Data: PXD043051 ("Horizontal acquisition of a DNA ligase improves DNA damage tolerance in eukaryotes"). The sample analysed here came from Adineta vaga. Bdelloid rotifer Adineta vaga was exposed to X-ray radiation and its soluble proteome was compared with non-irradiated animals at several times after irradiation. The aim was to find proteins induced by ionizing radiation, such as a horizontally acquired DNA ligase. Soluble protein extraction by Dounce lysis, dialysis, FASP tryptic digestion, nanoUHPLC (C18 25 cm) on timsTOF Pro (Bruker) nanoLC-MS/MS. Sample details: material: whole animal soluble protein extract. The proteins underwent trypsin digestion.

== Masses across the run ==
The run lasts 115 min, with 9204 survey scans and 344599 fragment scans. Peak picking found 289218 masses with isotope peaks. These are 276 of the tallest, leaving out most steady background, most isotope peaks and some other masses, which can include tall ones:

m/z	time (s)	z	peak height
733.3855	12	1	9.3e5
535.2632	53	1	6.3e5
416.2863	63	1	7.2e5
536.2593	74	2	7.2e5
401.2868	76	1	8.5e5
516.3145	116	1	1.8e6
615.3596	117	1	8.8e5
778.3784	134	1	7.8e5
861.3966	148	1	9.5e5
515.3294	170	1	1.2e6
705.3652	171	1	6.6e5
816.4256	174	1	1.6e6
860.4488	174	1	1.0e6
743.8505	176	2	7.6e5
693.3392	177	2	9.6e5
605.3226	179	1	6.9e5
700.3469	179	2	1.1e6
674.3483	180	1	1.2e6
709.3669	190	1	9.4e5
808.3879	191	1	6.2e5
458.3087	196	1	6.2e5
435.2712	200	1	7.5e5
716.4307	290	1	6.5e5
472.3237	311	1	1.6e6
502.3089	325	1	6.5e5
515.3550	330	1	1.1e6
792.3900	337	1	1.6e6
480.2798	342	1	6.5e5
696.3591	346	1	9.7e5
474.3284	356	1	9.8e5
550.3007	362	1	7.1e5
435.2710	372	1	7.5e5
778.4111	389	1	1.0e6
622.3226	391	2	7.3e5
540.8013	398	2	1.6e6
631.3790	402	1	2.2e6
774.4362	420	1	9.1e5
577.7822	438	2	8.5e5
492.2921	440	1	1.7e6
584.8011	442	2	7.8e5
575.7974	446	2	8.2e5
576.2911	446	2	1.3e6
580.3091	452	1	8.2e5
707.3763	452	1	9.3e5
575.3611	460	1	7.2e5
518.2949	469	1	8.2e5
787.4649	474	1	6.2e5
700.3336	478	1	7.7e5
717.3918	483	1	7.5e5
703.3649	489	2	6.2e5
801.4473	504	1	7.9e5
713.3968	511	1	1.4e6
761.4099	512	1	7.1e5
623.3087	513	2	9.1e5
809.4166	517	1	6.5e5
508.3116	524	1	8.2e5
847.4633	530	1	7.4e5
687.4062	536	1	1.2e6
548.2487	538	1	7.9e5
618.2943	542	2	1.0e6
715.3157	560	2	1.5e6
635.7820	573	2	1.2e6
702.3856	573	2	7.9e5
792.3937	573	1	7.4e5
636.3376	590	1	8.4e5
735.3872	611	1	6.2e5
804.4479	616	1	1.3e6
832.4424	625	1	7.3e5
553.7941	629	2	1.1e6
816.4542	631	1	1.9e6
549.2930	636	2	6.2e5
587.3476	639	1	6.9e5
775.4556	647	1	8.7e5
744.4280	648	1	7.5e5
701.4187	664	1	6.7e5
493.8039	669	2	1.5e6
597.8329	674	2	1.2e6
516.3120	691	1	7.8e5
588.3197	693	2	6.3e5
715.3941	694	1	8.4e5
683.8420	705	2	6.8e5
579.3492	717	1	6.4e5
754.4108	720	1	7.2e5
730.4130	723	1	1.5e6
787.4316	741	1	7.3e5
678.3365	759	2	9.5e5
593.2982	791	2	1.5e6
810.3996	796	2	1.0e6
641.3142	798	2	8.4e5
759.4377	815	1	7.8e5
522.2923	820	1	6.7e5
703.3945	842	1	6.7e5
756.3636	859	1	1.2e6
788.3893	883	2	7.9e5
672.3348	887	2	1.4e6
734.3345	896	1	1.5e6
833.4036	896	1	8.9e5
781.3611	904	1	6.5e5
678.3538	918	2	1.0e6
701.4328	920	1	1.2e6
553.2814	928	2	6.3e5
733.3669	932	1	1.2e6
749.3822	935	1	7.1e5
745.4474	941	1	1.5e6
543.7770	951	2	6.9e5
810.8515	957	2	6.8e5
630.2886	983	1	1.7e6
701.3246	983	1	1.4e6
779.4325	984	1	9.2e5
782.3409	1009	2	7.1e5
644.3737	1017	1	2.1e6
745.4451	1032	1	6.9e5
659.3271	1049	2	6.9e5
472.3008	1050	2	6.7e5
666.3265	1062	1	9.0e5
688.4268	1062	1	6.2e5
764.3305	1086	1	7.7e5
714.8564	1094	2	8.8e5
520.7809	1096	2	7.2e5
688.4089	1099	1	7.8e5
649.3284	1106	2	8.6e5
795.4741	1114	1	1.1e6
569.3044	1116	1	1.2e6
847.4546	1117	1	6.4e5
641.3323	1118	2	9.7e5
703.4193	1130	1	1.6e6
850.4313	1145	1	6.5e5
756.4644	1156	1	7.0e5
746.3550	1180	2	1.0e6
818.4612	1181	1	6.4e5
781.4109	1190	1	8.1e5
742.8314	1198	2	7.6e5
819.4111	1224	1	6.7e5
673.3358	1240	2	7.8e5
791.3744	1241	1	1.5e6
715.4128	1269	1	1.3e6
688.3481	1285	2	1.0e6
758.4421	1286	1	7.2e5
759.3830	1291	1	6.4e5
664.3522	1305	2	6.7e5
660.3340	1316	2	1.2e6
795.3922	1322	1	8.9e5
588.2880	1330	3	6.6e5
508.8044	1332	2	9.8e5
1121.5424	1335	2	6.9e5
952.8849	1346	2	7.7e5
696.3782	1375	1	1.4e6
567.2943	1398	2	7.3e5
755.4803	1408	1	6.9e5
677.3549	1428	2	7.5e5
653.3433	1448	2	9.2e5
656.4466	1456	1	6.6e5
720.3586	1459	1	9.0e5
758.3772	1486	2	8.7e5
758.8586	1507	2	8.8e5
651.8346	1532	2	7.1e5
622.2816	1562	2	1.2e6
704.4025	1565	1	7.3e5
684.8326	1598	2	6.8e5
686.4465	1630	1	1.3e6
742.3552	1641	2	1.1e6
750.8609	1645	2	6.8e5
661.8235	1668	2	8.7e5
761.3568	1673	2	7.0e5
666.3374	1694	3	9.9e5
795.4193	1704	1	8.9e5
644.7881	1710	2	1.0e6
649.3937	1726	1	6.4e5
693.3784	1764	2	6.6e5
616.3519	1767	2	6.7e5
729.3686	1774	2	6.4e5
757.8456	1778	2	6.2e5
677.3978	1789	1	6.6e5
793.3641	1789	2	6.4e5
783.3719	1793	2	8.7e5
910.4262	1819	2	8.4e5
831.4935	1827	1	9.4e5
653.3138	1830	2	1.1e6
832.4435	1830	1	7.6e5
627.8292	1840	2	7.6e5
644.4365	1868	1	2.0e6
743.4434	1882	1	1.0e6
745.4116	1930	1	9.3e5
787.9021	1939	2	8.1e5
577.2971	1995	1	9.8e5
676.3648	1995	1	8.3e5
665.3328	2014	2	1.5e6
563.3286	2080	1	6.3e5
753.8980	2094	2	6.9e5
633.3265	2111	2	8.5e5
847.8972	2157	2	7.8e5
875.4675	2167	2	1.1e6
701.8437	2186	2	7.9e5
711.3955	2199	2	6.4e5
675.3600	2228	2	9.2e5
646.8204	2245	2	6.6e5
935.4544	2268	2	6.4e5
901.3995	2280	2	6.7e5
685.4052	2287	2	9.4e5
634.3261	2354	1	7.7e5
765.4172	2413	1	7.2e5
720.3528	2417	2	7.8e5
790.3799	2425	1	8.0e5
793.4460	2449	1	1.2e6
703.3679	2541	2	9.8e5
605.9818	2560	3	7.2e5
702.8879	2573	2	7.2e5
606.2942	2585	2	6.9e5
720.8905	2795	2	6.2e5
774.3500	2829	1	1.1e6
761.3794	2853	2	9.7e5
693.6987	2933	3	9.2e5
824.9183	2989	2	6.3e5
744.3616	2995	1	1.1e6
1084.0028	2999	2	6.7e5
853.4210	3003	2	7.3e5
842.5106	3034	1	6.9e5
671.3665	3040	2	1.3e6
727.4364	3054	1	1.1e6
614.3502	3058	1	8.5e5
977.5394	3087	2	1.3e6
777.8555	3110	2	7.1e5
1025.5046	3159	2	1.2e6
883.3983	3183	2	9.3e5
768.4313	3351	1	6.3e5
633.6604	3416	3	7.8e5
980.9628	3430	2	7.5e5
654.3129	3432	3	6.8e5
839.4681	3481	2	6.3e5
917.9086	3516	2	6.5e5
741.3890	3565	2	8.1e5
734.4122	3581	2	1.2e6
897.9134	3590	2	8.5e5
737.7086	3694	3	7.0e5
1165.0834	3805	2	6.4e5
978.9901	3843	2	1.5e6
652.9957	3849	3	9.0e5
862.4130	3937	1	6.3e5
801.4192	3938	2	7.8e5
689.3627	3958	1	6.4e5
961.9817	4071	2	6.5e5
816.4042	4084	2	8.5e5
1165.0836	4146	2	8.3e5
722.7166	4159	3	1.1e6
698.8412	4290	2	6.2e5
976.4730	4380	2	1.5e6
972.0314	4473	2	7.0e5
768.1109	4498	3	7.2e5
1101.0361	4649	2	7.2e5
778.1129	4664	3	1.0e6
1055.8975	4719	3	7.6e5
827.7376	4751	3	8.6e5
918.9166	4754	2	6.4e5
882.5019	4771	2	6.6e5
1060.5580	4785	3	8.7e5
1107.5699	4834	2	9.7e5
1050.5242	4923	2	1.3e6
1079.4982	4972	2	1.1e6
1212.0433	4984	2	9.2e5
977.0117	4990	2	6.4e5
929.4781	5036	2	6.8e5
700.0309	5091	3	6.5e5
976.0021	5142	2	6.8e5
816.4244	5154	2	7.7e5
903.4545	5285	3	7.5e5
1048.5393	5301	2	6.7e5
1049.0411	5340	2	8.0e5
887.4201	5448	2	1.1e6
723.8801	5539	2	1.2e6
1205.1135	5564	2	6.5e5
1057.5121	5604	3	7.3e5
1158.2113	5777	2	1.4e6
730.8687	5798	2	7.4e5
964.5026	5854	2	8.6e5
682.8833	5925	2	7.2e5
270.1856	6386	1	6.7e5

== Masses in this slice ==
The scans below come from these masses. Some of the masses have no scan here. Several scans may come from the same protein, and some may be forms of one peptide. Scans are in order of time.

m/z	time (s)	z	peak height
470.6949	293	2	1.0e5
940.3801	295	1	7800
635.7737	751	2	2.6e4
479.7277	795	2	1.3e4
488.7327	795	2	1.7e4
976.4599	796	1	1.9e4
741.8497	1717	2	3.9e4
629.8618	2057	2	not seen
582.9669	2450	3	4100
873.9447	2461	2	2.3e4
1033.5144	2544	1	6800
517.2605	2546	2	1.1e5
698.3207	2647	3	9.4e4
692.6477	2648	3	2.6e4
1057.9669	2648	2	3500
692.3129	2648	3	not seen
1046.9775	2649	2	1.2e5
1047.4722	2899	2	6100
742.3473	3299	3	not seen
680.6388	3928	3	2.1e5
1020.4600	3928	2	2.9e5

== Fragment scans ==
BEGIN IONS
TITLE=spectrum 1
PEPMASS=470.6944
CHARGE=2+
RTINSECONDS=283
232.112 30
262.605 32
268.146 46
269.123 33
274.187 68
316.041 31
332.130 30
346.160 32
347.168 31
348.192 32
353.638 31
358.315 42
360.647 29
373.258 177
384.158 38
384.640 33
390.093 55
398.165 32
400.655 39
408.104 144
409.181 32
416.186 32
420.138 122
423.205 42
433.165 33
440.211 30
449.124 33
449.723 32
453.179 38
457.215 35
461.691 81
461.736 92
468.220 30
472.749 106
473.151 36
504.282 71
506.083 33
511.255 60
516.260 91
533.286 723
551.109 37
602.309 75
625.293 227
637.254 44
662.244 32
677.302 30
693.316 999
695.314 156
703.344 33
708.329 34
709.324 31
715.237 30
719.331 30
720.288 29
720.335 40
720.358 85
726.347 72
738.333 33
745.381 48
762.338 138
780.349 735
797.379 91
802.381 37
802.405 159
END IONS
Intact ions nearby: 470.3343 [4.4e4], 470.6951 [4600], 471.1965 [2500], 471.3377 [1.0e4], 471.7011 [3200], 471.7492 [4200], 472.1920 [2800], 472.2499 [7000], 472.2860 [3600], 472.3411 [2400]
Leading candidate: C(+57.02)SC(+57.02)C(+57.02)VVR [99%]
From: 40S ribosomal protein S12 (EDS130_LOCUS3414, A0A816GR35, Adineta ricciae)
Peak identities:
- 274.19: y2
- 373.26: y3
- 533.29: y4
- 693.32: y5
- 347.17: y5 2+
- 780.35: y6
- 408.10: b3
- 516.26: y4-NH3
- 762.34: y6-H2O
- 390.09: b3-H2O
- 461.69: precursor-H2O 2+
- 420.14: C(+57.02)C(+57.02)V internal

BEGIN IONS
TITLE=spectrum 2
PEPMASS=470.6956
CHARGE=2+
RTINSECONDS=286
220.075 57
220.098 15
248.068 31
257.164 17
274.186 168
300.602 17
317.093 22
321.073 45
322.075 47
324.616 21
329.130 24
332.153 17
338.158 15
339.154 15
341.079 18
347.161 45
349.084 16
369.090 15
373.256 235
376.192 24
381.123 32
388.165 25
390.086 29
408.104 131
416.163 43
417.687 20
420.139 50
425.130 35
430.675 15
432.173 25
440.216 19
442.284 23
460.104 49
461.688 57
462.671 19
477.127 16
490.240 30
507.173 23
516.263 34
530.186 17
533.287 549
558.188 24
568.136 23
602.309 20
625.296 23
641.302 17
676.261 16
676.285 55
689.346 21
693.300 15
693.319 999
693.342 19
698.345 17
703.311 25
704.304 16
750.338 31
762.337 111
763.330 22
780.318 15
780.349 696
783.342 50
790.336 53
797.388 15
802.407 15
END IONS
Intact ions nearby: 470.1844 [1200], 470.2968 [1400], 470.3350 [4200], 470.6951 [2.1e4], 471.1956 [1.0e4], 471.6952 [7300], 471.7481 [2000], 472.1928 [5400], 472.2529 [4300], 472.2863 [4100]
The same precursor as scan 1 and at about the same time. Recurring here: that scan's b3, y2, y3, y4, y5, y5 2+ and y6.
Leading candidate: C(+57.02)SC(+57.02)C(+57.02)VVR [99%]
From: 40S ribosomal protein S12 (EDS130_LOCUS3414, A0A816GR35, Adineta ricciae)
Peak identities:
- 274.19: y2
- 373.26: y3
- 533.29: y4
- 693.32: y5
- 347.16: y5 2+
- 780.35: y6
- 248.07: b2
- 408.10: b3
- 568.14: b4
- 257.16: y2-NH3
- 516.26: y4-NH3
- 676.29: y5-NH3
- 762.34: y6-H2O
- 763.33: y6-NH3
- 390.09: b3-H2O
- 220.08: a2
- 461.69: precursor-H2O 2+
- 420.14: C(+57.02)C(+57.02)V internal
- 507.17: SC(+57.02)C(+57.02)V internal

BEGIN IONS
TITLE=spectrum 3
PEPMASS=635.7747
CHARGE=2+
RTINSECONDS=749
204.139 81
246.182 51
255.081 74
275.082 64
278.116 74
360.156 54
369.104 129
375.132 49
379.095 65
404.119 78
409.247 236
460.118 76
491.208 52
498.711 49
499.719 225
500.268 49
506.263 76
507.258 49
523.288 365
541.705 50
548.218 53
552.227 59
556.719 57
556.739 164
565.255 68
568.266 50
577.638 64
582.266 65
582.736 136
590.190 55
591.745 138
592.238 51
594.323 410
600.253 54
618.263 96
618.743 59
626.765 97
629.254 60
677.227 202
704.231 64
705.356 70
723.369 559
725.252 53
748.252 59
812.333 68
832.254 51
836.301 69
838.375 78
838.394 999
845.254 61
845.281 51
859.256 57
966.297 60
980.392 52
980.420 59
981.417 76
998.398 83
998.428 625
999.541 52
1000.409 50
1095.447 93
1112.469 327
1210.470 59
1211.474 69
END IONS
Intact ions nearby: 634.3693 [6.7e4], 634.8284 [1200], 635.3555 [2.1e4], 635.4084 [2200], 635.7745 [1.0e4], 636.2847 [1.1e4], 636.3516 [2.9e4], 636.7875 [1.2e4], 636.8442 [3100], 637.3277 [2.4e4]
Leading candidate: ASNC(+57.02)DEANYVK [99%]
From: 40S ribosomal protein S12 (EDS130_LOCUS3414, A0A816GR35, Adineta ricciae)
Peak identities:
- 246.18: y2
- 409.25: y3
- 523.29: y4
- 594.32: y5
- 723.37: y6
- 838.39: y7
- 998.43: y8
- 499.72: y8 2+
- 1112.47: y9
- 556.74: y9 2+
- 600.25: y10 2+
- 677.23: b6
- 748.25: b7
- 506.26: y4-NH3
- 705.36: y6-H2O
- 980.42: y8-H2O
- 491.21: y8-NH3 2+
- 1095.45: y9-NH3
- 548.22: y9-NH3 2+
- 591.75: y10-NH3 2+
- 845.28: b8-NH3
- 626.77: precursor-H2O 2+
- 275.08: NC(+57.02) internal
- 278.12: NY internal

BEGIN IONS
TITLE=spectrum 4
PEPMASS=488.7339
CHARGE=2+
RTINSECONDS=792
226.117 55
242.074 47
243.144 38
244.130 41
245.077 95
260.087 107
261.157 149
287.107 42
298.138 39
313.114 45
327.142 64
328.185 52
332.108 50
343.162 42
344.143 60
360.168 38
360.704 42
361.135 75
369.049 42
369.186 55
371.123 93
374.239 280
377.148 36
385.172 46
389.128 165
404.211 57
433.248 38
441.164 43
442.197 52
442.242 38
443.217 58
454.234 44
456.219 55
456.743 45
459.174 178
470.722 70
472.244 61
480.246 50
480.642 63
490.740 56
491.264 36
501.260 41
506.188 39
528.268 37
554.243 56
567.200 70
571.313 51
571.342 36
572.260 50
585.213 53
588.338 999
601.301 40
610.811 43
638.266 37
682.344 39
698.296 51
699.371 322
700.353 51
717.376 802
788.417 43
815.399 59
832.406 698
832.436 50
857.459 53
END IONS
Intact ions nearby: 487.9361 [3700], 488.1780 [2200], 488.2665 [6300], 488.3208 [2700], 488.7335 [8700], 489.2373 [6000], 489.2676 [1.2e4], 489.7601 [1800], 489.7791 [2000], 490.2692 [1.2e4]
Leading candidate: GSDEVDLNK [99%]
From: 40S ribosomal protein S12 (EDS130_LOCUS3414, A0A816GR35, Adineta ricciae)
Peak identities:
- 261.16: y2
- 374.24: y3
- 588.34: y5
- 717.38: y6
- 832.41: y7
- 260.09: b3
- 389.13: b4
- 243.14: y2-H2O
- 244.13: y2-NH3
- 472.24: y4-NH3
- 571.31: y5-NH3
- 699.37: y6-H2O
- 700.35: y6-NH3
- 242.07: b3-H2O
- 371.12: b4-H2O
- 585.21: b6-H2O
- 698.30: b7-H2O
- 361.14: a4
- 245.08: DE internal
- 328.19: VDL internal
- 332.11: SDE internal
- 343.16: DLN internal
- 344.14: DEV internal
- 459.17: DEVD internal

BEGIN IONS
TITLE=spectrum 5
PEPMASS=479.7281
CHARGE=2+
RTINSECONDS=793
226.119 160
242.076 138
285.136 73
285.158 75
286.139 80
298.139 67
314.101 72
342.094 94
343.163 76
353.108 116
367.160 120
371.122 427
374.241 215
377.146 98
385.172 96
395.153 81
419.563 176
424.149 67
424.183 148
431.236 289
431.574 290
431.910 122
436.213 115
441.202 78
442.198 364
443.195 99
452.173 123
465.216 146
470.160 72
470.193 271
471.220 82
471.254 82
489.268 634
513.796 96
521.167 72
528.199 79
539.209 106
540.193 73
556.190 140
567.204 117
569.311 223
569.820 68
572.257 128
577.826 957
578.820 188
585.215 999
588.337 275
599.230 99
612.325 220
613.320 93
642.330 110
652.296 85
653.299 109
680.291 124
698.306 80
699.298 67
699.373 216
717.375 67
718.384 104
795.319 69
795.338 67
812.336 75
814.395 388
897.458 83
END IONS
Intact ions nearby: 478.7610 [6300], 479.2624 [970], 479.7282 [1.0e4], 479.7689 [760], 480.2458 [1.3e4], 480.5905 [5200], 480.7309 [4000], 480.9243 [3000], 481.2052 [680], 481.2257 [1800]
Leading candidate: GSD(-18.01)EVDLNK [50%] or GSDE(-18.01)VDLNK [35%]
From: 40S ribosomal protein S12 (EDS130_LOCUS3414, A0A816GR35, Adineta ricciae)
Peak identities under the best match:
- 374.24: y3
- 489.27: y4
- 588.34: y5
- 717.38: y6
- 814.40: y7
- 242.08: b3
- 371.12: b4
- 470.19: b5
- 585.22: b6
- 698.31: b7
- 812.34: b8
- 471.25: y4-H2O
- 699.37: y6-H2O
- 353.11: b4-H2O
- 452.17: b5-H2O
- 567.20: b6-H2O
- 680.29: b7-H2O
- 795.32: b8-NH3
- 471.22: precursor-NH3 2+
- 314.10: SD(-18.01)E internal
- 343.16: DLN internal

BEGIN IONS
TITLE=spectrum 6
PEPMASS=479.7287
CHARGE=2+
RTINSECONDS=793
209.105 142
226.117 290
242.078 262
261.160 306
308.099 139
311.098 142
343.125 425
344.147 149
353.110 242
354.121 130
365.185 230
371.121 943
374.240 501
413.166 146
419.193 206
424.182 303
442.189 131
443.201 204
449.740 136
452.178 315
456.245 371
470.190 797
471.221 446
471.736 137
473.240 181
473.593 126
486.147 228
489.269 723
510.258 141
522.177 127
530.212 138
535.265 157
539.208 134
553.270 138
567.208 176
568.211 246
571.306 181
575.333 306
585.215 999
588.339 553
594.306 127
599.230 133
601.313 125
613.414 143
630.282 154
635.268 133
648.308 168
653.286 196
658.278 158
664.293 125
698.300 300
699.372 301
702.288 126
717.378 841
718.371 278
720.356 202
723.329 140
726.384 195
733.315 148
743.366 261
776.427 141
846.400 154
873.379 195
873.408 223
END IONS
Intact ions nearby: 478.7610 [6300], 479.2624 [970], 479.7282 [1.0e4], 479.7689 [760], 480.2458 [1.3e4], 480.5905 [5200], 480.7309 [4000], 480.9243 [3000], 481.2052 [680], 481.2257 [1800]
Leading candidate: GS(-18.01)DEVDLNK [50%] or GSD(-18.01)EVDLNK [35%]
From: 40S ribosomal protein S12 (EDS130_LOCUS3414, A0A816GR35, Adineta ricciae)
Peak identities under the best match:
- 261.16: y2
- 374.24: y3
- 489.27: y4
- 588.34: y5
- 717.38: y6
- 242.08: b3
- 371.12: b4
- 470.19: b5
- 585.22: b6
- 698.30: b7
- 571.31: y5-NH3
- 699.37: y6-H2O
- 353.11: b4-H2O
- 452.18: b5-H2O
- 567.21: b6-H2O
- 343.13: a4
- 471.22: precursor-NH3 2+
- 344.15: DEV internal
- 413.17: S(-18.01)DEV internal

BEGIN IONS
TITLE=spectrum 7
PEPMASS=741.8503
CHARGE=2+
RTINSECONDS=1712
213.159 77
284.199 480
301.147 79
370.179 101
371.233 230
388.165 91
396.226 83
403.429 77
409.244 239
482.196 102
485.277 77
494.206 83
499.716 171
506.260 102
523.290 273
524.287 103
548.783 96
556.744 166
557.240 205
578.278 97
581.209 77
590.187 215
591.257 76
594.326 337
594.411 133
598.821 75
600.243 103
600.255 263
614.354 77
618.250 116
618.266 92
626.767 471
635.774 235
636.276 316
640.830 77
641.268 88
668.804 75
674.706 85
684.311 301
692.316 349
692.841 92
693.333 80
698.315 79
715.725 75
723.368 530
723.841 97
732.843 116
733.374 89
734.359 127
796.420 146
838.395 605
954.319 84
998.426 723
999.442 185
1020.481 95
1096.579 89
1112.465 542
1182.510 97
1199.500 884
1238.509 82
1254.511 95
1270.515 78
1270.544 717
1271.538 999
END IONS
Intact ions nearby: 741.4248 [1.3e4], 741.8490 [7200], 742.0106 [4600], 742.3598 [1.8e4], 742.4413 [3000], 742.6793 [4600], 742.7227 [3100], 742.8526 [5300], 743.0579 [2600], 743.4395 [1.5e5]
Relative to scan 3, the neutral mass is about 212.15 Da heavier. Shared peaks include that scan's y5, y6, y7, y8, y8 2+, y9, y9 2+ and y10 2+.
Leading candidate: VLASNC(+57.02)DEANYVK [99%]
From: 40S ribosomal protein S12 (EDS130_LOCUS3414, A0A816GR35, Adineta ricciae)
Peak identities:
- 409.24: y3
- 523.29: y4
- 594.33: y5
- 723.37: y6
- 838.40: y7
- 998.43: y8
- 499.72: y8 2+
- 1112.47: y9
- 556.74: y9 2+
- 1199.50: y10
- 600.26: y10 2+
- 1270.54: y11
- 635.77: y11 2+
- 692.32: y12 2+
- 213.16: b2
- 284.20: b3
- 371.23: b4
- 485.28: b5
- 506.26: y4-NH3
- 591.26: y10-H2O 2+
- 626.77: y11-H2O 2+
- 732.84: precursor-H2O 2+
- 557.24: y9 2+ iso1
- 636.28: y11 2+ iso1
- 1271.54: y11 iso1

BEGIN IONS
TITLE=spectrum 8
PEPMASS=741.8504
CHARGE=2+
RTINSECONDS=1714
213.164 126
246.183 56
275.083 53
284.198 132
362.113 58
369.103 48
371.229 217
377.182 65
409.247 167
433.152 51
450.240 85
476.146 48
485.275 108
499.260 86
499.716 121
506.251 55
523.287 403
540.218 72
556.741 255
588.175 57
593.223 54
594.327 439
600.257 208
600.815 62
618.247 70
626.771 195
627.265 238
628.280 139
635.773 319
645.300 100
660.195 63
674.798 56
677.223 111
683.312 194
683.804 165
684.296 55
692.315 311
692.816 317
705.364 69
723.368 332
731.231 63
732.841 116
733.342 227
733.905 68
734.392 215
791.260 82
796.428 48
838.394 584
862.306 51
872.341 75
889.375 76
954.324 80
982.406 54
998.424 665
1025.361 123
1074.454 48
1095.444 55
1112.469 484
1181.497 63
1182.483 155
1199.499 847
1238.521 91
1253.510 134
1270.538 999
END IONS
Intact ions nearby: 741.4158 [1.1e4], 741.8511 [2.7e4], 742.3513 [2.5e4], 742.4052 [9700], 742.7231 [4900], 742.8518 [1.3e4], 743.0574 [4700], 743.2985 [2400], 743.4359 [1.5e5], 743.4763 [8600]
Same precursor as scan 7 and at about the same time. Shared peaks include scan 7's y8 2+, y9, y9 2+, y10, y10 2+, y11, y11 2+ and y12 2+.
Leading candidate: VLASNC(+57.02)DEANYVK [99%]
From: 40S ribosomal protein S12 (EDS130_LOCUS3414, A0A816GR35, Adineta ricciae)
Peak identities:
- 246.18: y2
- 409.25: y3
- 523.29: y4
- 594.33: y5
- 723.37: y6
- 838.39: y7
- 998.42: y8
- 499.72: y8 2+
- 1112.47: y9
- 556.74: y9 2+
- 1199.50: y10
- 600.26: y10 2+
- 1270.54: y11
- 635.77: y11 2+
- 692.32: y12 2+
- 213.16: b2
- 284.20: b3
- 371.23: b4
- 485.28: b5
- 645.30: b6
- 889.38: b8
- 1074.45: b10
- 705.36: y6-H2O
- 1095.44: y9-NH3
- 1181.50: y10-H2O
- 1182.48: y10-NH3
- 1253.51: y11-NH3
- 626.77: y11-H2O 2+
- 627.27: y11-NH3 2+
- 683.31: y12-H2O 2+
- 683.80: y12-NH3 2+
- 628.28: b6-NH3
- 872.34: b8-NH3
- 732.84: precursor-H2O 2+
- 733.34: precursor-NH3 2+
- 275.08: NC(+57.02) internal
- 362.11: SNC(+57.02) internal
- 377.18: NYV internal
- 433.15: ASNC(+57.02) internal
- 476.15: C(+57.02)DEA internal
- 692.82: y12 2+ iso1

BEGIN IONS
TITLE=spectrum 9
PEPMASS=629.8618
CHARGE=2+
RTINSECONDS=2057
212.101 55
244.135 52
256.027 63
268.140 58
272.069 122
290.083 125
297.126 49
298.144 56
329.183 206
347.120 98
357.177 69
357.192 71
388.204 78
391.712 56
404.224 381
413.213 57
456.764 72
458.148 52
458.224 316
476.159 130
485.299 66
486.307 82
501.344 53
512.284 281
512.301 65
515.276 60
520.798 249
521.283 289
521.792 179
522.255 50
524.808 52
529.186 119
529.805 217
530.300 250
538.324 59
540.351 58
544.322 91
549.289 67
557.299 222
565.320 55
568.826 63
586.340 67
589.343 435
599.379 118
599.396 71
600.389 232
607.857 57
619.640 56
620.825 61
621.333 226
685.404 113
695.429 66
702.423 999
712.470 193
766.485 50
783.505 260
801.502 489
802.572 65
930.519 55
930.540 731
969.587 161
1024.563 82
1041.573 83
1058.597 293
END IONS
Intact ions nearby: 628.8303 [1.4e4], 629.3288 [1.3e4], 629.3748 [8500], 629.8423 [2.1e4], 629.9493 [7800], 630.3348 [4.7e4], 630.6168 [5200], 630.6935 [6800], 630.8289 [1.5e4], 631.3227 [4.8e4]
Leading candidate: SLQEVLK(+57.02)SAAR [90%]
From: 40S ribosomal protein S12 (EDS130_LOCUS3414, A0A816GR35, Adineta ricciae)
Peak identities:
- 404.22: y4
- 589.34: y5
- 702.42: y6
- 801.50: y7
- 930.54: y8
- 1058.60: y9
- 529.81: y9 2+
- 586.34: y10 2+
- 329.18: b3
- 458.22: b4
- 557.30: b5
- 685.40: y6-NH3
- 456.76: y8-H2O 2+
- 1041.57: y9-NH3
- 520.80: y9-H2O 2+
- 521.28: y9-NH3 2+
- 357.18: QEV internal

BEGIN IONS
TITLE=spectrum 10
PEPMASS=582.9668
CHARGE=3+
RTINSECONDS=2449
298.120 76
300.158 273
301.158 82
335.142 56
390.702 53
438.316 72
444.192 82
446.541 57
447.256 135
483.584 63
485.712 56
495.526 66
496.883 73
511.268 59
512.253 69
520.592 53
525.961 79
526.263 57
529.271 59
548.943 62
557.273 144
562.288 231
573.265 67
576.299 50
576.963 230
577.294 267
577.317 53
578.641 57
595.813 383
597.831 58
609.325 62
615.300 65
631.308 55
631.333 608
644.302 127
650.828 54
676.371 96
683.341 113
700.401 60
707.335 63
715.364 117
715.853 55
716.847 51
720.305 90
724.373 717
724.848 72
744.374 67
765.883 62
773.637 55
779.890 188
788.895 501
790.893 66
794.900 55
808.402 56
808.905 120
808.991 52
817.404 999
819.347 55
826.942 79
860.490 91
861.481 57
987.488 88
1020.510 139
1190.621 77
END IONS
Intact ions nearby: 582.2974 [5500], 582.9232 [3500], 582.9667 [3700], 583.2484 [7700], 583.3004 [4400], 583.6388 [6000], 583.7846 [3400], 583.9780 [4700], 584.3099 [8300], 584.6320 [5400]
Leading candidate: LGEWAGLC(+57.02)K(+57.02)LDKDGK [70%]
From: 40S ribosomal protein S12 (EDS130_LOCUS3414, A0A816GR35, Adineta ricciae), if the peptide is right
Peak identities:
- 447.26: y4
- 562.29: y5
- 860.49: y7
- 1020.51: y8
- 1190.62: y10
- 595.81: y10 2+
- 631.33: y11 2+
- 724.37: y12 2+
- 788.90: y13 2+
- 526.26: y13 3+
- 817.40: y14 2+
- 300.16: b3
- 557.27: b5
- 650.83: b11 2+
- 715.36: y12-H2O 2+
- 715.85: y12-NH3 2+
- 779.89: y13-H2O 2+
- 808.40: y14-H2O 2+
- 576.96: precursor-H2O 3+
- 577.29: precursor-NH3 3+

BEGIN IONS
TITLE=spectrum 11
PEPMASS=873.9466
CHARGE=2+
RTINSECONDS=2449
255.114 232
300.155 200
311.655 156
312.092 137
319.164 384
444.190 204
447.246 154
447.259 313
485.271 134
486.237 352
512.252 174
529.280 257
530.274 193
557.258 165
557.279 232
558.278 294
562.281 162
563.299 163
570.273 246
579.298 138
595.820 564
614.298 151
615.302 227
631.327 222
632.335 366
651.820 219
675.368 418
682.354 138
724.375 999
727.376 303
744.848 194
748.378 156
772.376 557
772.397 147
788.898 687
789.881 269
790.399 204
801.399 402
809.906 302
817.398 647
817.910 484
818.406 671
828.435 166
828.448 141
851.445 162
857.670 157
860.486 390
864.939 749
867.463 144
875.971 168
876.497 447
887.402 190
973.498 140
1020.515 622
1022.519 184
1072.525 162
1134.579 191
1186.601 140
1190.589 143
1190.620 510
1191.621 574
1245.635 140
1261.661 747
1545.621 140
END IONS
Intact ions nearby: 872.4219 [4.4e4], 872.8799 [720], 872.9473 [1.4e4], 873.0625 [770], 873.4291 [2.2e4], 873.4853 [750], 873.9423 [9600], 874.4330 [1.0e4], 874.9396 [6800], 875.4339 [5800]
Leading candidate: LGEWAGLC(+57.02)K(+57.02)LDKDGK [90%]
From: 40S ribosomal protein S12 (EDS130_LOCUS3414, A0A816GR35, Adineta ricciae)
Peak identities:
- 319.16: y3
- 447.26: y4
- 562.28: y5
- 675.37: y6
- 860.49: y7
- 1020.52: y8
- 1190.62: y10
- 595.82: y10 2+
- 1261.66: y11
- 631.33: y11 2+
- 724.38: y12 2+
- 788.90: y13 2+
- 817.40: y14 2+
- 300.16: b3
- 486.24: b4
- 557.28: b5
- 614.30: b6
- 727.38: b7
- 887.40: b8
- 1072.53: b9
- 772.38: b13 2+
- 529.28: a5
- 864.94: precursor-H2O 2+
- 444.19: GEWA internal
- 1191.62: y10 iso1

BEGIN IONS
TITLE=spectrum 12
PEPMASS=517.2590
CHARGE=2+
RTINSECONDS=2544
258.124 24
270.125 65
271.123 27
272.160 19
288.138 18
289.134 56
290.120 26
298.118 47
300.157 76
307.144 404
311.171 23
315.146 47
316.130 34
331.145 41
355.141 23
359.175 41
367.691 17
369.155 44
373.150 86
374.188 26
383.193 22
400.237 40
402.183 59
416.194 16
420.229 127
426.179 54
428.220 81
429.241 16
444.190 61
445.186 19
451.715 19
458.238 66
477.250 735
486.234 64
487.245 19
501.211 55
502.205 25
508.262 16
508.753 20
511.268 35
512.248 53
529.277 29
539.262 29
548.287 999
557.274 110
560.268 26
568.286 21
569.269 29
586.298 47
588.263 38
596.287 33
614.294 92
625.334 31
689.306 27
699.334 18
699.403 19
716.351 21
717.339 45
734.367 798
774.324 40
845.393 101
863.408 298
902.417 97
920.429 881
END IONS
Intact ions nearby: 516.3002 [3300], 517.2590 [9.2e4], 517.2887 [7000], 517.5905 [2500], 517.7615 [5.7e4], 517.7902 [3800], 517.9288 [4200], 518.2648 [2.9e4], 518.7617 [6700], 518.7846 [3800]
Compared with scan 11, the neutral mass is about 713.38 Da lighter. Recurring here: that scan's b3, b4, b5 and b6. Shifted by that mass, divided by the ion's charge: that scan's y8 to 307.14 (y2 here), y10 to 477.25 (y4 here), y11 to 548.29 (y5 here), y12 2+ to 367.69 (y6 2+ here).
Leading candidate: LGEWAGLC(+57.02)K [99%]
From: 40S ribosomal protein S12 (EDS130_LOCUS3414, A0A816GR35, Adineta ricciae)
Peak identities:
- 307.14: y2
- 420.23: y3
- 477.25: y4
- 548.29: y5
- 734.37: y6
- 367.69: y6 2+
- 863.41: y7
- 920.43: y8
- 300.16: b3
- 486.23: b4
- 557.27: b5
- 614.29: b6
- 289.13: y2-H2O
- 290.12: y2-NH3
- 717.34: y6-NH3
- 359.18: y6-NH3 2+
- 845.39: y7-H2O
- 902.42: y8-H2O
- 451.72: y8-H2O 2+
- 539.26: b5-H2O
- 596.29: b6-H2O
- 272.16: a3
- 458.24: a4
- 529.28: a5
- 586.30: a6
- 508.26: precursor-H2O 2+
- 508.75: precursor-NH3 2+
- 258.12: WA internal
- 298.12: EW-H2O internal
- 315.15: WAG internal
- 316.13: EW internal
- 331.15: GLC(+57.02) internal
- 355.14: GEW-H2O internal
- 373.15: GEW internal
- 402.18: AGLC(+57.02) internal
- 444.19: GEWA internal

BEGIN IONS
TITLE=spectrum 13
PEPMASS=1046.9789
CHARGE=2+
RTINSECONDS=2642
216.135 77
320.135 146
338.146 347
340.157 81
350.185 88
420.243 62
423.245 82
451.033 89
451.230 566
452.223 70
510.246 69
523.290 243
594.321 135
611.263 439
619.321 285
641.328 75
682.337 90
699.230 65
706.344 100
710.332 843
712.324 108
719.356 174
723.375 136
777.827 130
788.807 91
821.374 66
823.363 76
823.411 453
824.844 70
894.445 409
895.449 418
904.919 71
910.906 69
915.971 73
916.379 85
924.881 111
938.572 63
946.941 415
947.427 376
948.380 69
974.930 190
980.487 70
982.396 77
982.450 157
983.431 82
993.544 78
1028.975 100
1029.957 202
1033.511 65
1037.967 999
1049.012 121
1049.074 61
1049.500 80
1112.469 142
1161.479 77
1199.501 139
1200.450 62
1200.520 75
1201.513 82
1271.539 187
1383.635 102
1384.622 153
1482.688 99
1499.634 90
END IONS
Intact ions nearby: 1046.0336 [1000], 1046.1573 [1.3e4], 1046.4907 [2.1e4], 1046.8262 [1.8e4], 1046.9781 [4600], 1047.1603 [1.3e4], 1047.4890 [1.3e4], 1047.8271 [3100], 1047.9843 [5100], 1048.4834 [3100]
Relative to scan 8, the neutral mass is about 610.26 Da heavier. Shared peaks include scan 8's y4, y5, y6, y9 and y10. Moved by the same mass: scan 8's b2 to 823.41 (b7 here), b3 to 894.45 (b8 here), b8 to 1499.63 (b13 here).
Leading candidate: EAHLC(+57.02)VLASNC(+57.02)DEANYVK [99%]
From: 40S ribosomal protein S12 (EDS130_LOCUS3414, A0A816GR35, Adineta ricciae)
Peak identities:
- 523.29: y4
- 594.32: y5
- 723.38: y6
- 1112.47: y9
- 1199.50: y10
- 1383.64: y12
- 1482.69: y13
- 946.94: y16 2+
- 982.45: y17 2+
- 338.15: b3
- 451.23: b4
- 611.26: b5
- 710.33: b6
- 823.41: b7
- 894.45: b8
- 1499.63: b13
- 706.34: y6-NH3
- 821.37: y7-NH3
- 320.14: b3-H2O
- 682.34: a6
- 1037.97: precursor-H2O 2+
- 510.25: HLC(+57.02)V internal
- 895.45: b8 iso1

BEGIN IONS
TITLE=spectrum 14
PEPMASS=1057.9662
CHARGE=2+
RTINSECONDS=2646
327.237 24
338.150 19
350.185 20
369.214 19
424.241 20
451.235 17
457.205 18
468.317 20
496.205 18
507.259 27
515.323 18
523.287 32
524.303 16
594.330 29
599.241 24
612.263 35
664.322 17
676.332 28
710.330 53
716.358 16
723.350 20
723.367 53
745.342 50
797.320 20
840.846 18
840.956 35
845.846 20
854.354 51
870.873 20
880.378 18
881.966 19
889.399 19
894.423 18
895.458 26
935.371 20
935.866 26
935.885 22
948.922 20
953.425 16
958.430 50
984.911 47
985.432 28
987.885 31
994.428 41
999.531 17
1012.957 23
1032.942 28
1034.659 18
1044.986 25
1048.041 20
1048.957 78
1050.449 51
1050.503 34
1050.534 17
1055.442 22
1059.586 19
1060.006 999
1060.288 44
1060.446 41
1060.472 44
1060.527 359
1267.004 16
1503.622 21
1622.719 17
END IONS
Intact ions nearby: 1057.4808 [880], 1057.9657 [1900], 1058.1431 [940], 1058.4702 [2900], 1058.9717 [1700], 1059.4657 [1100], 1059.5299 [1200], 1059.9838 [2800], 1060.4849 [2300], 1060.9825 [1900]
Leading candidate: EAHLC(+57.02)VLASNC(+57.02)DEANYVK with a sodium ion in place of a proton (+21.982 Da) (unlocalised) [40%]
From: 40S ribosomal protein S12 (EDS130_LOCUS3414, A0A816GR35, Adineta ricciae), if the peptide is right
Peak identities:
- 523.29: y4
- 594.33: y5
- 723.37: y6
- 889.40: y15 2+
- 338.15: b3
- 451.24: b4
- 710.33: b6
- 935.37: b16 2+
- 984.91: b17 2+
- 880.38: y15-H2O 2+
- 948.92: y16-H2O 2+
- 1503.62: b13-H2O
- 1048.96: precursor-H2O 2+
- 935.87: b16 2+ iso1

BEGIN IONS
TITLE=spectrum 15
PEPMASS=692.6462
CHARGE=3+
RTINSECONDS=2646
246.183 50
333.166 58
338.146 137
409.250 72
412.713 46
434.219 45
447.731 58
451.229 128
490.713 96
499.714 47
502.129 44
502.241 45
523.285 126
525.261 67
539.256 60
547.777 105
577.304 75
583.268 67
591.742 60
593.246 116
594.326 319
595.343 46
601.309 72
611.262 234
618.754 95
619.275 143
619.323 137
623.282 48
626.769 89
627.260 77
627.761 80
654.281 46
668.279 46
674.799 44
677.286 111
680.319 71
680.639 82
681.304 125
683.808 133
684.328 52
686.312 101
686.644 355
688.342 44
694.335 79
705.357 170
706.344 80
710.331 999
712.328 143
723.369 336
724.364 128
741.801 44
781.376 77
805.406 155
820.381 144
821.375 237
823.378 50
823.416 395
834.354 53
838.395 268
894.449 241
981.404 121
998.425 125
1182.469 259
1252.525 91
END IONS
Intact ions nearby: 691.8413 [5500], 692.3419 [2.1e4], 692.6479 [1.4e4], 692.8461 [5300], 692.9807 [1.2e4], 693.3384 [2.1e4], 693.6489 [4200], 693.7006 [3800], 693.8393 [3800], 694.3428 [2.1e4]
Against scan 13, this peptide measures about 17.03 Da lighter. Shared peaks include that scan's b4, b5, b6, b7, b8, y4, y5 and y6. Moved by the same mass: scan 13's y10 to 1182.47.
Leading candidate: EAHLC(+57.02)VLASN(-17.03)C(+57.02)DEANYVK [75%]
From: 40S ribosomal protein S12 (EDS130_LOCUS3414, A0A816GR35, Adineta ricciae), if the peptide is right
Peak identities:
- 246.18: y2
- 409.25: y3
- 523.29: y4
- 594.33: y5
- 723.37: y6
- 838.40: y7
- 998.43: y8
- 499.71: y8 2+
- 1182.47: y10
- 591.74: y10 2+
- 627.26: y11 2+
- 683.81: y12 2+
- 338.15: b3
- 451.23: b4
- 611.26: b5
- 710.33: b6
- 823.42: b7
- 894.45: b8
- 447.73: b8 2+
- 677.29: b12 2+
- 741.80: b13 2+
- 834.35: b15 2+
- 577.30: y5-NH3
- 705.36: y6-H2O
- 706.34: y6-NH3
- 820.38: y7-H2O
- 821.38: y7-NH3
- 981.40: y8-NH3
- 490.71: y8-H2O 2+
- 618.75: y11-NH3 2+
- 674.80: y12-H2O 2+
- 593.25: b5-H2O
- 805.41: b7-H2O
- 668.28: b12-H2O 2+
- 583.27: a5
- 686.64: precursor-H2O 3+
- 627.76: y11 2+ iso1

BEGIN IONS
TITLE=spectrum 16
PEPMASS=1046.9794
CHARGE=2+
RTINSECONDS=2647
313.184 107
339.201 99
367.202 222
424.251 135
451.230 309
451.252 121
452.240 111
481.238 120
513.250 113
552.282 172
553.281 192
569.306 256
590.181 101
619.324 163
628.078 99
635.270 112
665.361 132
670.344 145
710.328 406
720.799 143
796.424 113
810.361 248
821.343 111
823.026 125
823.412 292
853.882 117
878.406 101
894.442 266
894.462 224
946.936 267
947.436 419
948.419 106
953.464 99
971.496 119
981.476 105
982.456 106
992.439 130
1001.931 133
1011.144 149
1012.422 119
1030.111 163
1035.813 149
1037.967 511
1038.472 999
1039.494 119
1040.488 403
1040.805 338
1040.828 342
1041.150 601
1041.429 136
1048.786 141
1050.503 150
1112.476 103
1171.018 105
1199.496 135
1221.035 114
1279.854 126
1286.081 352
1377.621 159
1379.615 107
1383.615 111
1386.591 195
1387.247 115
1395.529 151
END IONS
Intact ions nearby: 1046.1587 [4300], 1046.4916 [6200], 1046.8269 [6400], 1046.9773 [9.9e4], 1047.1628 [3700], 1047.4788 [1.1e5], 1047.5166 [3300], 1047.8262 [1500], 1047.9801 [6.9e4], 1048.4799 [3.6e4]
Same precursor as scan 13 and at about the same time. Recurring here: scan 13's b6, b7, b8, y9, y10, y12, y16 2+ and y17 2+.
Leading candidate: EAHLC(+57.02)VLASNC(+57.02)DEANYVK [90%]
From: 40S ribosomal protein S12 (EDS130_LOCUS3414, A0A816GR35, Adineta ricciae)
Peak identities:
- 1112.48: y9
- 1199.50: y10
- 1383.62: y12
- 878.41: y15 2+
- 946.94: y16 2+
- 982.46: y17 2+
- 451.23: b4
- 710.33: b6
- 823.41: b7
- 894.44: b8
- 981.48: b9
- 1037.97: precursor-H2O 2+
- 1038.47: precursor-NH3 2+
- 947.44: y16 2+ iso1

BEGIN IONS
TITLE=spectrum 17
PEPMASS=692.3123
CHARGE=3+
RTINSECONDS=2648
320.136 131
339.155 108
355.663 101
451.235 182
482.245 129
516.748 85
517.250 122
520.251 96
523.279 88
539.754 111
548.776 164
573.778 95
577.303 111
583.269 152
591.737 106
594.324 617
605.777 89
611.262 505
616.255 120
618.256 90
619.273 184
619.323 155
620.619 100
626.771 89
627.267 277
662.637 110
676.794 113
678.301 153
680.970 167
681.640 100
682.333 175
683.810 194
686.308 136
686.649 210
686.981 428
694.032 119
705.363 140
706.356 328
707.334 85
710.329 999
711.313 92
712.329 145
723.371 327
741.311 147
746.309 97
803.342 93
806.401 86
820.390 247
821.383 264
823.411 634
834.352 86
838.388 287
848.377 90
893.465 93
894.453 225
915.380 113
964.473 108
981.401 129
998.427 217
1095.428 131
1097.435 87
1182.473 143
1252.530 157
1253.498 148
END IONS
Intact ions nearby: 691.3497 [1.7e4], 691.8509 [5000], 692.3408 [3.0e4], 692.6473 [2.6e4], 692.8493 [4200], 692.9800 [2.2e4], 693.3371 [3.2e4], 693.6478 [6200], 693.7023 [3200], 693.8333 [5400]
Against scan 13, the neutral mass is about 18.03 Da lighter. Shared peaks include scan 13's b4, b5, b6, b7, b8, y4, y5 and y6.
Leading candidate: EAHLC(+57.02)VLAS(-18.01)NC(+57.02)DEANYVK [90%]
From: 40S ribosomal protein S12 (EDS130_LOCUS3414, A0A816GR35, Adineta ricciae)
Peak identities:
- 523.28: y4
- 594.32: y5
- 723.37: y6
- 838.39: y7
- 998.43: y8
- 1252.53: y11
- 626.77: y11 2+
- 451.24: b4
- 611.26: b5
- 710.33: b6
- 355.66: b6 2+
- 823.41: b7
- 894.45: b8
- 482.25: b9 2+
- 619.27: b11 2+
- 676.79: b12 2+
- 741.31: b13 2+
- 915.38: b16 2+
- 577.30: y5-NH3
- 705.36: y6-H2O
- 820.39: y7-H2O
- 821.38: y7-NH3
- 981.40: y8-NH3
- 1095.43: y9-NH3
- 618.26: y11-NH3 2+
- 320.14: b3-H2O
- 583.27: a5
- 682.33: a6
- 686.31: precursor-H2O 3+
- 686.65: precursor-NH3 3+
- 686.98: precursor-NH3 3+ iso1

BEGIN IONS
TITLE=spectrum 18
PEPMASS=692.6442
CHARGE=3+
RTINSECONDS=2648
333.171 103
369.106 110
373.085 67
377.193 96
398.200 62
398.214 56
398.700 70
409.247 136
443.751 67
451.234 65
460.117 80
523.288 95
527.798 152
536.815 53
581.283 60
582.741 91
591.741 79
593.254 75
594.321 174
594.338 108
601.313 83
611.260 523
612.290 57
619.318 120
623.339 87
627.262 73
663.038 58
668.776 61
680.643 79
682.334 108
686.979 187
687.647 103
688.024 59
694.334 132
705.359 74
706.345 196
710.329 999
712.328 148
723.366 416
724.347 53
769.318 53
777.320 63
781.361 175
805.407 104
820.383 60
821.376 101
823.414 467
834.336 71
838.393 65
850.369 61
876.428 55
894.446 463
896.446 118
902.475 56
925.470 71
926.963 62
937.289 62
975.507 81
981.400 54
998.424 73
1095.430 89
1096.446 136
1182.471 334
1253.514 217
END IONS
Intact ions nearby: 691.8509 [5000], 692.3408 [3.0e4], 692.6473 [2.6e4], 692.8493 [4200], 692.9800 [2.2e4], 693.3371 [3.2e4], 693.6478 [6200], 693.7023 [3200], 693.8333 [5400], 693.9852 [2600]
Against scan 13, this peptide measures about 17.03 Da lighter. Shared peaks include scan 13's b4, b5, b6, b7, b8, y4, y5 and y6. Shifted by that mass: that scan's y9 to 1095.43, y10 to 1182.47.
Leading candidate: EAHLC(+57.02)VLASN(-17.03)C(+57.02)DEANYVK [75%]
From: 40S ribosomal protein S12 (EDS130_LOCUS3414, A0A816GR35, Adineta ricciae), if the peptide is right
Peak identities:
- 409.25: y3
- 523.29: y4
- 594.32: y5
- 723.37: y6
- 838.39: y7
- 998.42: y8
- 1095.43: y9
- 1182.47: y10
- 591.74: y10 2+
- 1253.51: y11
- 627.26: y11 2+
- 451.23: b4
- 611.26: b5
- 710.33: b6
- 823.41: b7
- 894.45: b8
- 777.32: b14 2+
- 834.34: b15 2+
- 705.36: y6-H2O
- 706.35: y6-NH3
- 820.38: y7-H2O
- 821.38: y7-NH3
- 981.40: y8-NH3
- 582.74: y10-H2O 2+
- 593.25: b5-H2O
- 805.41: b7-H2O
- 876.43: b8-H2O
- 668.78: b12-NH3 2+
- 682.33: a6

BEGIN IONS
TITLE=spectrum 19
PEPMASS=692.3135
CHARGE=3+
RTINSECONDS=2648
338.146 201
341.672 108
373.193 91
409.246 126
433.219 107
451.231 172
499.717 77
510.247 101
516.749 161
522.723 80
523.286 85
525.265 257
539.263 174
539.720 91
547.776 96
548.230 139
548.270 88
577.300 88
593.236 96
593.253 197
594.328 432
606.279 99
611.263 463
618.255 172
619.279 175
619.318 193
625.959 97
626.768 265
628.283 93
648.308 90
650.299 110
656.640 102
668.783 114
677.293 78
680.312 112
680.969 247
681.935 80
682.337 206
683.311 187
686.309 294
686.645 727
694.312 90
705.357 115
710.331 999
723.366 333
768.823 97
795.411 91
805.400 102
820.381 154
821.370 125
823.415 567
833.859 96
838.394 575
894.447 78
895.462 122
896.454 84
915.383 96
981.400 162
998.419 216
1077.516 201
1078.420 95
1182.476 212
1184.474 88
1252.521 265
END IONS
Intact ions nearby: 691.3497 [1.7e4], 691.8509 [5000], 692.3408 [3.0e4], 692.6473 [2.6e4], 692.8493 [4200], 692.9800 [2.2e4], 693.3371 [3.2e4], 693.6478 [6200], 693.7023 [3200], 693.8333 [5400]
Same precursor as scan 17 and at about the same time. Recurring here: scan 17's b16 2+, y4, y5, y6, y7, y8, y11 and y11 2+.
Leading candidate: EAHLC(+57.02)VLAS(-18.01)NC(+57.02)DEANYVK [85%]
From: 40S ribosomal protein S12 (EDS130_LOCUS3414, A0A816GR35, Adineta ricciae)
Peak identities:
- 409.25: y3
- 523.29: y4
- 594.33: y5
- 723.37: y6
- 838.39: y7
- 998.42: y8
- 499.72: y8 2+
- 1252.52: y11
- 626.77: y11 2+
- 683.31: y12 2+
- 338.15: b3
- 451.23: b4
- 611.26: b5
- 710.33: b6
- 823.42: b7
- 894.45: b8
- 1077.52: b10
- 539.26: b10 2+
- 619.28: b11 2+
- 833.86: b15 2+
- 915.38: b16 2+
- 577.30: y5-NH3
- 705.36: y6-H2O
- 820.38: y7-H2O
- 821.37: y7-NH3
- 981.40: y8-NH3
- 548.23: y9-NH3 2+
- 618.26: y11-NH3 2+
- 433.22: b4-H2O
- 593.25: b5-H2O
- 805.40: b7-H2O
- 682.34: a6
- 686.31: precursor-H2O 3+
- 686.65: precursor-NH3 3+
- 373.19: LC(+57.02)V internal
- 510.25: HLC(+57.02)V internal

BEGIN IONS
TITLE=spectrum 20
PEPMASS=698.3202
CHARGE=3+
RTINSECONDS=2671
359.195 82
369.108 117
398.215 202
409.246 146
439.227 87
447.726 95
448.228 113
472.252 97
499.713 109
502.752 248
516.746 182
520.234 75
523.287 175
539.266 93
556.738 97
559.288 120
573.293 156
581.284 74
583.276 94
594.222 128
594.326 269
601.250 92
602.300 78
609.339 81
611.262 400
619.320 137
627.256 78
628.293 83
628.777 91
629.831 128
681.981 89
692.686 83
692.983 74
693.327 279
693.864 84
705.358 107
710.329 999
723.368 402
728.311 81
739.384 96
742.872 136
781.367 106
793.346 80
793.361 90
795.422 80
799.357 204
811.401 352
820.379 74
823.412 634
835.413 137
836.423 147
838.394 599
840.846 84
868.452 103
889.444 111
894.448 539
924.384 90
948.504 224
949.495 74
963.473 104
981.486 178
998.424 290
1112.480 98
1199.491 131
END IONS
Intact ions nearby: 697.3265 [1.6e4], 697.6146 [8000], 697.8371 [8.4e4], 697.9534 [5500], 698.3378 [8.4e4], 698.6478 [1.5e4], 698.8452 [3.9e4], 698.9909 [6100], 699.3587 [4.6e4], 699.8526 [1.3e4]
Same neutral mass as scan 13, at another charge and at about the same time. The peaks in common include that scan's b6, b7, b8, y4, y5, y6, y9 and y10.
Leading candidate: EAHLC(+57.02)VLASNC(+57.02)DEANYVK [98%]
From: 40S ribosomal protein S12 (EDS130_LOCUS3414, A0A816GR35, Adineta ricciae)
Peak identities:
- 409.25: y3
- 523.29: y4
- 594.33: y5
- 723.37: y6
- 838.39: y7
- 998.42: y8
- 499.71: y8 2+
- 1112.48: y9
- 556.74: y9 2+
- 1199.49: y10
- 611.26: b5
- 710.33: b6
- 823.41: b7
- 894.45: b8
- 447.73: b8 2+
- 981.49: b9
- 924.38: b16 2+
- 705.36: y6-H2O
- 820.38: y7-H2O
- 627.26: y11-NH3 2+
- 963.47: b9-H2O
- 539.27: b10-H2O 2+
- 795.42: a7

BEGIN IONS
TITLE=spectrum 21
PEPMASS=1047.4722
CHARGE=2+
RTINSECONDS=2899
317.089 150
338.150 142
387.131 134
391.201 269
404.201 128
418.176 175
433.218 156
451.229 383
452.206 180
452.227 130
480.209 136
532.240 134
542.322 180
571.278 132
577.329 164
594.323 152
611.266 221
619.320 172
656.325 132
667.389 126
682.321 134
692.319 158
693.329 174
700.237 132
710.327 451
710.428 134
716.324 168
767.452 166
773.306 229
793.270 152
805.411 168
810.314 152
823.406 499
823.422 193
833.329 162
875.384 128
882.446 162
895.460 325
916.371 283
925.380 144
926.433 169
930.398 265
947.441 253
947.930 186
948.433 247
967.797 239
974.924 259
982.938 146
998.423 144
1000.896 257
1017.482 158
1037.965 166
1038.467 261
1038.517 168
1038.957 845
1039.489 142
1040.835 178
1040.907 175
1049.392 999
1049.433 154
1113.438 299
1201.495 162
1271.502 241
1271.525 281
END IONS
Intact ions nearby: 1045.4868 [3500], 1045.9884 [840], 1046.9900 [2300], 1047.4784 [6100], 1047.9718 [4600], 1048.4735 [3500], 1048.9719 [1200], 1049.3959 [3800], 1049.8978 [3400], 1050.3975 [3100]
Against scan 16, the neutral mass is about 0.99 Da heavier. Shared peaks include scan 16's b4, b6 and b7. Moved by the same mass, divided by the ion's charge: that scan's y9 to 1113.44, y16 2+ to 947.44, y17 2+ to 982.94.
Leading candidate: EAHLC(+57.02)VLASN(+0.98)C(+57.02)DEANYVK [95%]
From: 40S ribosomal protein S12 (EDS130_LOCUS3414, A0A816GR35, Adineta ricciae)
Peak identities:
- 594.32: y5
- 998.42: y8
- 1113.44: y9
- 1271.53: y11
- 947.44: y16 2+
- 982.94: y17 2+
- 338.15: b3
- 451.23: b4
- 611.27: b5
- 710.33: b6
- 823.41: b7
- 433.22: b4-H2O
- 692.32: b6-H2O
- 805.41: b7-H2O
- 916.37: b16-NH3 2+
- 1038.47: precursor-H2O 2+
- 1038.96: precursor-NH3 2+

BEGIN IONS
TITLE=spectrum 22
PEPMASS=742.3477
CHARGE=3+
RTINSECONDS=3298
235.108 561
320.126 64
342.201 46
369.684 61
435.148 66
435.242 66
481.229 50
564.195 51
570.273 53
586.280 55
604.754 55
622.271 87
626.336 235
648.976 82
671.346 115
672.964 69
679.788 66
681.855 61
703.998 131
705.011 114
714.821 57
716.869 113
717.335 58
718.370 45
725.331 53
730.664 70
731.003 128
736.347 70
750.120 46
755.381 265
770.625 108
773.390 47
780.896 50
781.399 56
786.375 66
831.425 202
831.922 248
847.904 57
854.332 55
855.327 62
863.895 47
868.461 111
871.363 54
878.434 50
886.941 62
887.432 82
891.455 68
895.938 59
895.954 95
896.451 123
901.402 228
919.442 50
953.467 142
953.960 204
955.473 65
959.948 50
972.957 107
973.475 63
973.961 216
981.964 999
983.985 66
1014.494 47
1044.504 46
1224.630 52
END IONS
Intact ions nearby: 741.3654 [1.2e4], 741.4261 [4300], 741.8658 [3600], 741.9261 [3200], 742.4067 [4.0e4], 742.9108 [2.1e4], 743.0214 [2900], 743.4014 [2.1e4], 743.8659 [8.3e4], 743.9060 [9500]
Leading candidate: DFGDETQAHDQLLEYMK(+57.02)K [65%] or DFGDETQAHDQLLEYMKK(+57.02) [5%]
From: 40S ribosomal protein S12 (EDS130_LOCUS3414, A0A816GR35, Adineta ricciae), if the peptide is right
Peak identities under the best match:
- 626.34: y4
- 755.38: y5
- 868.46: y6
- 1224.63: y9
- 716.87: y11 2+
- 780.90: y12 2+
- 831.43: y13 2+
- 895.94: y14 2+
- 953.47: y15 2+
- 981.96: y16 2+
- 320.13: b3
- 435.15: b4
- 564.20: b5
- 369.68: y5-NH3 2+
- 886.94: y14-H2O 2+
- 887.43: y14-NH3 2+
- 972.96: y16-H2O 2+
- 235.11: a2
- 736.35: precursor-H2O 3+
- 781.40: y12 2+ iso1
- 831.92: y13 2+ iso1

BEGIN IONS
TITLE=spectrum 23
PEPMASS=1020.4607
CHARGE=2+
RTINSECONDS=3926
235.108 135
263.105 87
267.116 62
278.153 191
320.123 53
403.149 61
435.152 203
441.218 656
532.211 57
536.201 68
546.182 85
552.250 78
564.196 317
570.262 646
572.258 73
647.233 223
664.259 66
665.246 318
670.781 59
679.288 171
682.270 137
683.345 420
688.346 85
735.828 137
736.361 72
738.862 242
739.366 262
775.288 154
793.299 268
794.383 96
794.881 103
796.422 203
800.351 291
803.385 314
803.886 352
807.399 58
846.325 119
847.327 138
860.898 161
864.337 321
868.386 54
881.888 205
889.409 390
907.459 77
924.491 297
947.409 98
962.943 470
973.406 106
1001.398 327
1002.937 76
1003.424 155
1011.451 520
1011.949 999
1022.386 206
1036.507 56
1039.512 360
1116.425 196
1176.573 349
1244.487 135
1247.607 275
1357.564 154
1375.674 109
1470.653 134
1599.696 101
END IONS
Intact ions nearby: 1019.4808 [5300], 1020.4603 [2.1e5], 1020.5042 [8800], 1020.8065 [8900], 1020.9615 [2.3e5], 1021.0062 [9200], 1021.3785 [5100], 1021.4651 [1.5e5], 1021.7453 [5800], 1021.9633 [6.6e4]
Leading candidate: DFGDETQAHDQLLEYMK [99%]
From: 40S ribosomal protein S12 (EDS130_LOCUS3414, A0A816GR35, Adineta ricciae)
Peak identities:
- 278.15: y2
- 441.22: y3
- 570.26: y4
- 683.35: y5
- 796.42: y6
- 924.49: y7
- 1039.51: y8
- 1176.57: y9
- 1247.61: y10
- 1375.67: y11
- 688.35: y11 2+
- 738.86: y12 2+
- 803.39: y13 2+
- 860.90: y14 2+
- 889.41: y15 2+
- 962.94: y16 2+
- 263.11: b2
- 320.12: b3
- 435.15: b4
- 564.20: b5
- 665.25: b6
- 793.30: b7
- 864.34: b8
- 1001.40: b9
- 1116.43: b10
- 1244.49: b11
- 1357.56: b12
- 679.29: b12 2+
- 1470.65: b13
- 735.83: b13 2+
- 1599.70: b14
- 800.35: b14 2+
- 881.89: b15 2+
- 947.41: b16 2+
- 552.25: y4-H2O
- 907.46: y7-NH3
- 794.38: y13-H2O 2+
- 794.88: y13-NH3 2+
- 546.18: b5-H2O
- 647.23: b6-H2O
- 775.29: b7-H2O
- 846.33: b8-H2O
- 670.78: b12-NH3 2+
- 235.11: a2
- 536.20: a5
- 973.41: a9
- 1011.45: precursor-H2O 2+
- 1011.95: precursor-NH3 2+
- 403.15: GDET internal
- 739.37: y12 2+ iso1
- 803.89: y13 2+ iso1

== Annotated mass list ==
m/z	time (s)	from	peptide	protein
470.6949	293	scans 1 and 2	C(+57.02)SC(+57.02)C(+57.02)VVR	40S ribosomal protein S12 (A0A816GR35)
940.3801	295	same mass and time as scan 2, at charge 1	C(+57.02)SC(+57.02)C(+57.02)VVR	40S ribosomal protein S12 (A0A816GR35)
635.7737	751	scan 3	ASNC(+57.02)DEANYVK	40S ribosomal protein S12 (A0A816GR35)
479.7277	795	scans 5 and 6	GSD(-18.01)EVDLNK (site uncertain)	40S ribosomal protein S12 (A0A816GR35)
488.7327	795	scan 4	GSDEVDLNK	40S ribosomal protein S12 (A0A816GR35)
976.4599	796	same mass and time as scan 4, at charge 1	GSDEVDLNK	40S ribosomal protein S12 (A0A816GR35)
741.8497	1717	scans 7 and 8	VLASNC(+57.02)DEANYVK	40S ribosomal protein S12 (A0A816GR35)
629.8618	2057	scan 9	SLQEVLK(+57.02)SAAR	40S ribosomal protein S12 (A0A816GR35)
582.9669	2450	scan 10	LGEWAGLC(+57.02)K(+57.02)LDKDGK (uncertain)	40S ribosomal protein S12 (A0A816GR35), if the peptide is right
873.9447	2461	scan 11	LGEWAGLC(+57.02)K(+57.02)LDKDGK	40S ribosomal protein S12 (A0A816GR35)
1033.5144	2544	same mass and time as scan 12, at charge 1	LGEWAGLC(+57.02)K	40S ribosomal protein S12 (A0A816GR35)
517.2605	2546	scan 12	LGEWAGLC(+57.02)K	40S ribosomal protein S12 (A0A816GR35)
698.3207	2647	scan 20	EAHLC(+57.02)VLASNC(+57.02)DEANYVK	40S ribosomal protein S12 (A0A816GR35)
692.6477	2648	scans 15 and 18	EAHLC(+57.02)VLASN(-17.03)C(+57.02)DEANYVK (uncertain)	40S ribosomal protein S12 (A0A816GR35), if the peptide is right
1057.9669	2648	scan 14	EAHLC(+57.02)VLASNC(+57.02)DEANYVK with a sodium ion in place of a proton (+21.982 Da); the site is not settled (only a guess)	40S ribosomal protein S12 (A0A816GR35), if the peptide is right
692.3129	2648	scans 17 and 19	EAHLC(+57.02)VLAS(-18.01)NC(+57.02)DEANYVK	40S ribosomal protein S12 (A0A816GR35)
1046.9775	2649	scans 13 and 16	EAHLC(+57.02)VLASNC(+57.02)DEANYVK	40S ribosomal protein S12 (A0A816GR35)
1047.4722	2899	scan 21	EAHLC(+57.02)VLASN(+0.98)C(+57.02)DEANYVK	40S ribosomal protein S12 (A0A816GR35)
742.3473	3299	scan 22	DFGDETQAHDQLLEYMK(+57.02)K (uncertain)	40S ribosomal protein S12 (A0A816GR35), if the peptide is right
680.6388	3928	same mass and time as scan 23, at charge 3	DFGDETQAHDQLLEYMK	40S ribosomal protein S12 (A0A816GR35)
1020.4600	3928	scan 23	DFGDETQAHDQLLEYMK	40S ribosomal protein S12 (A0A816GR35)

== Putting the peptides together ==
- Scans 1, 2, 3, 4, 5, 6, 7, 8, 9, 11, 12, 13, 16, 17, 19, 20, 21 and 23: 9 peptides of 40S ribosomal protein S12 (EDS130_LOCUS3414, A0A816GR35, Adineta ricciae). These scans cover residues 12-31, 50-67, 89-103 and 110-133 of its 139 residues. Scans 10, 14, 15, 18 and 22 may belong here too.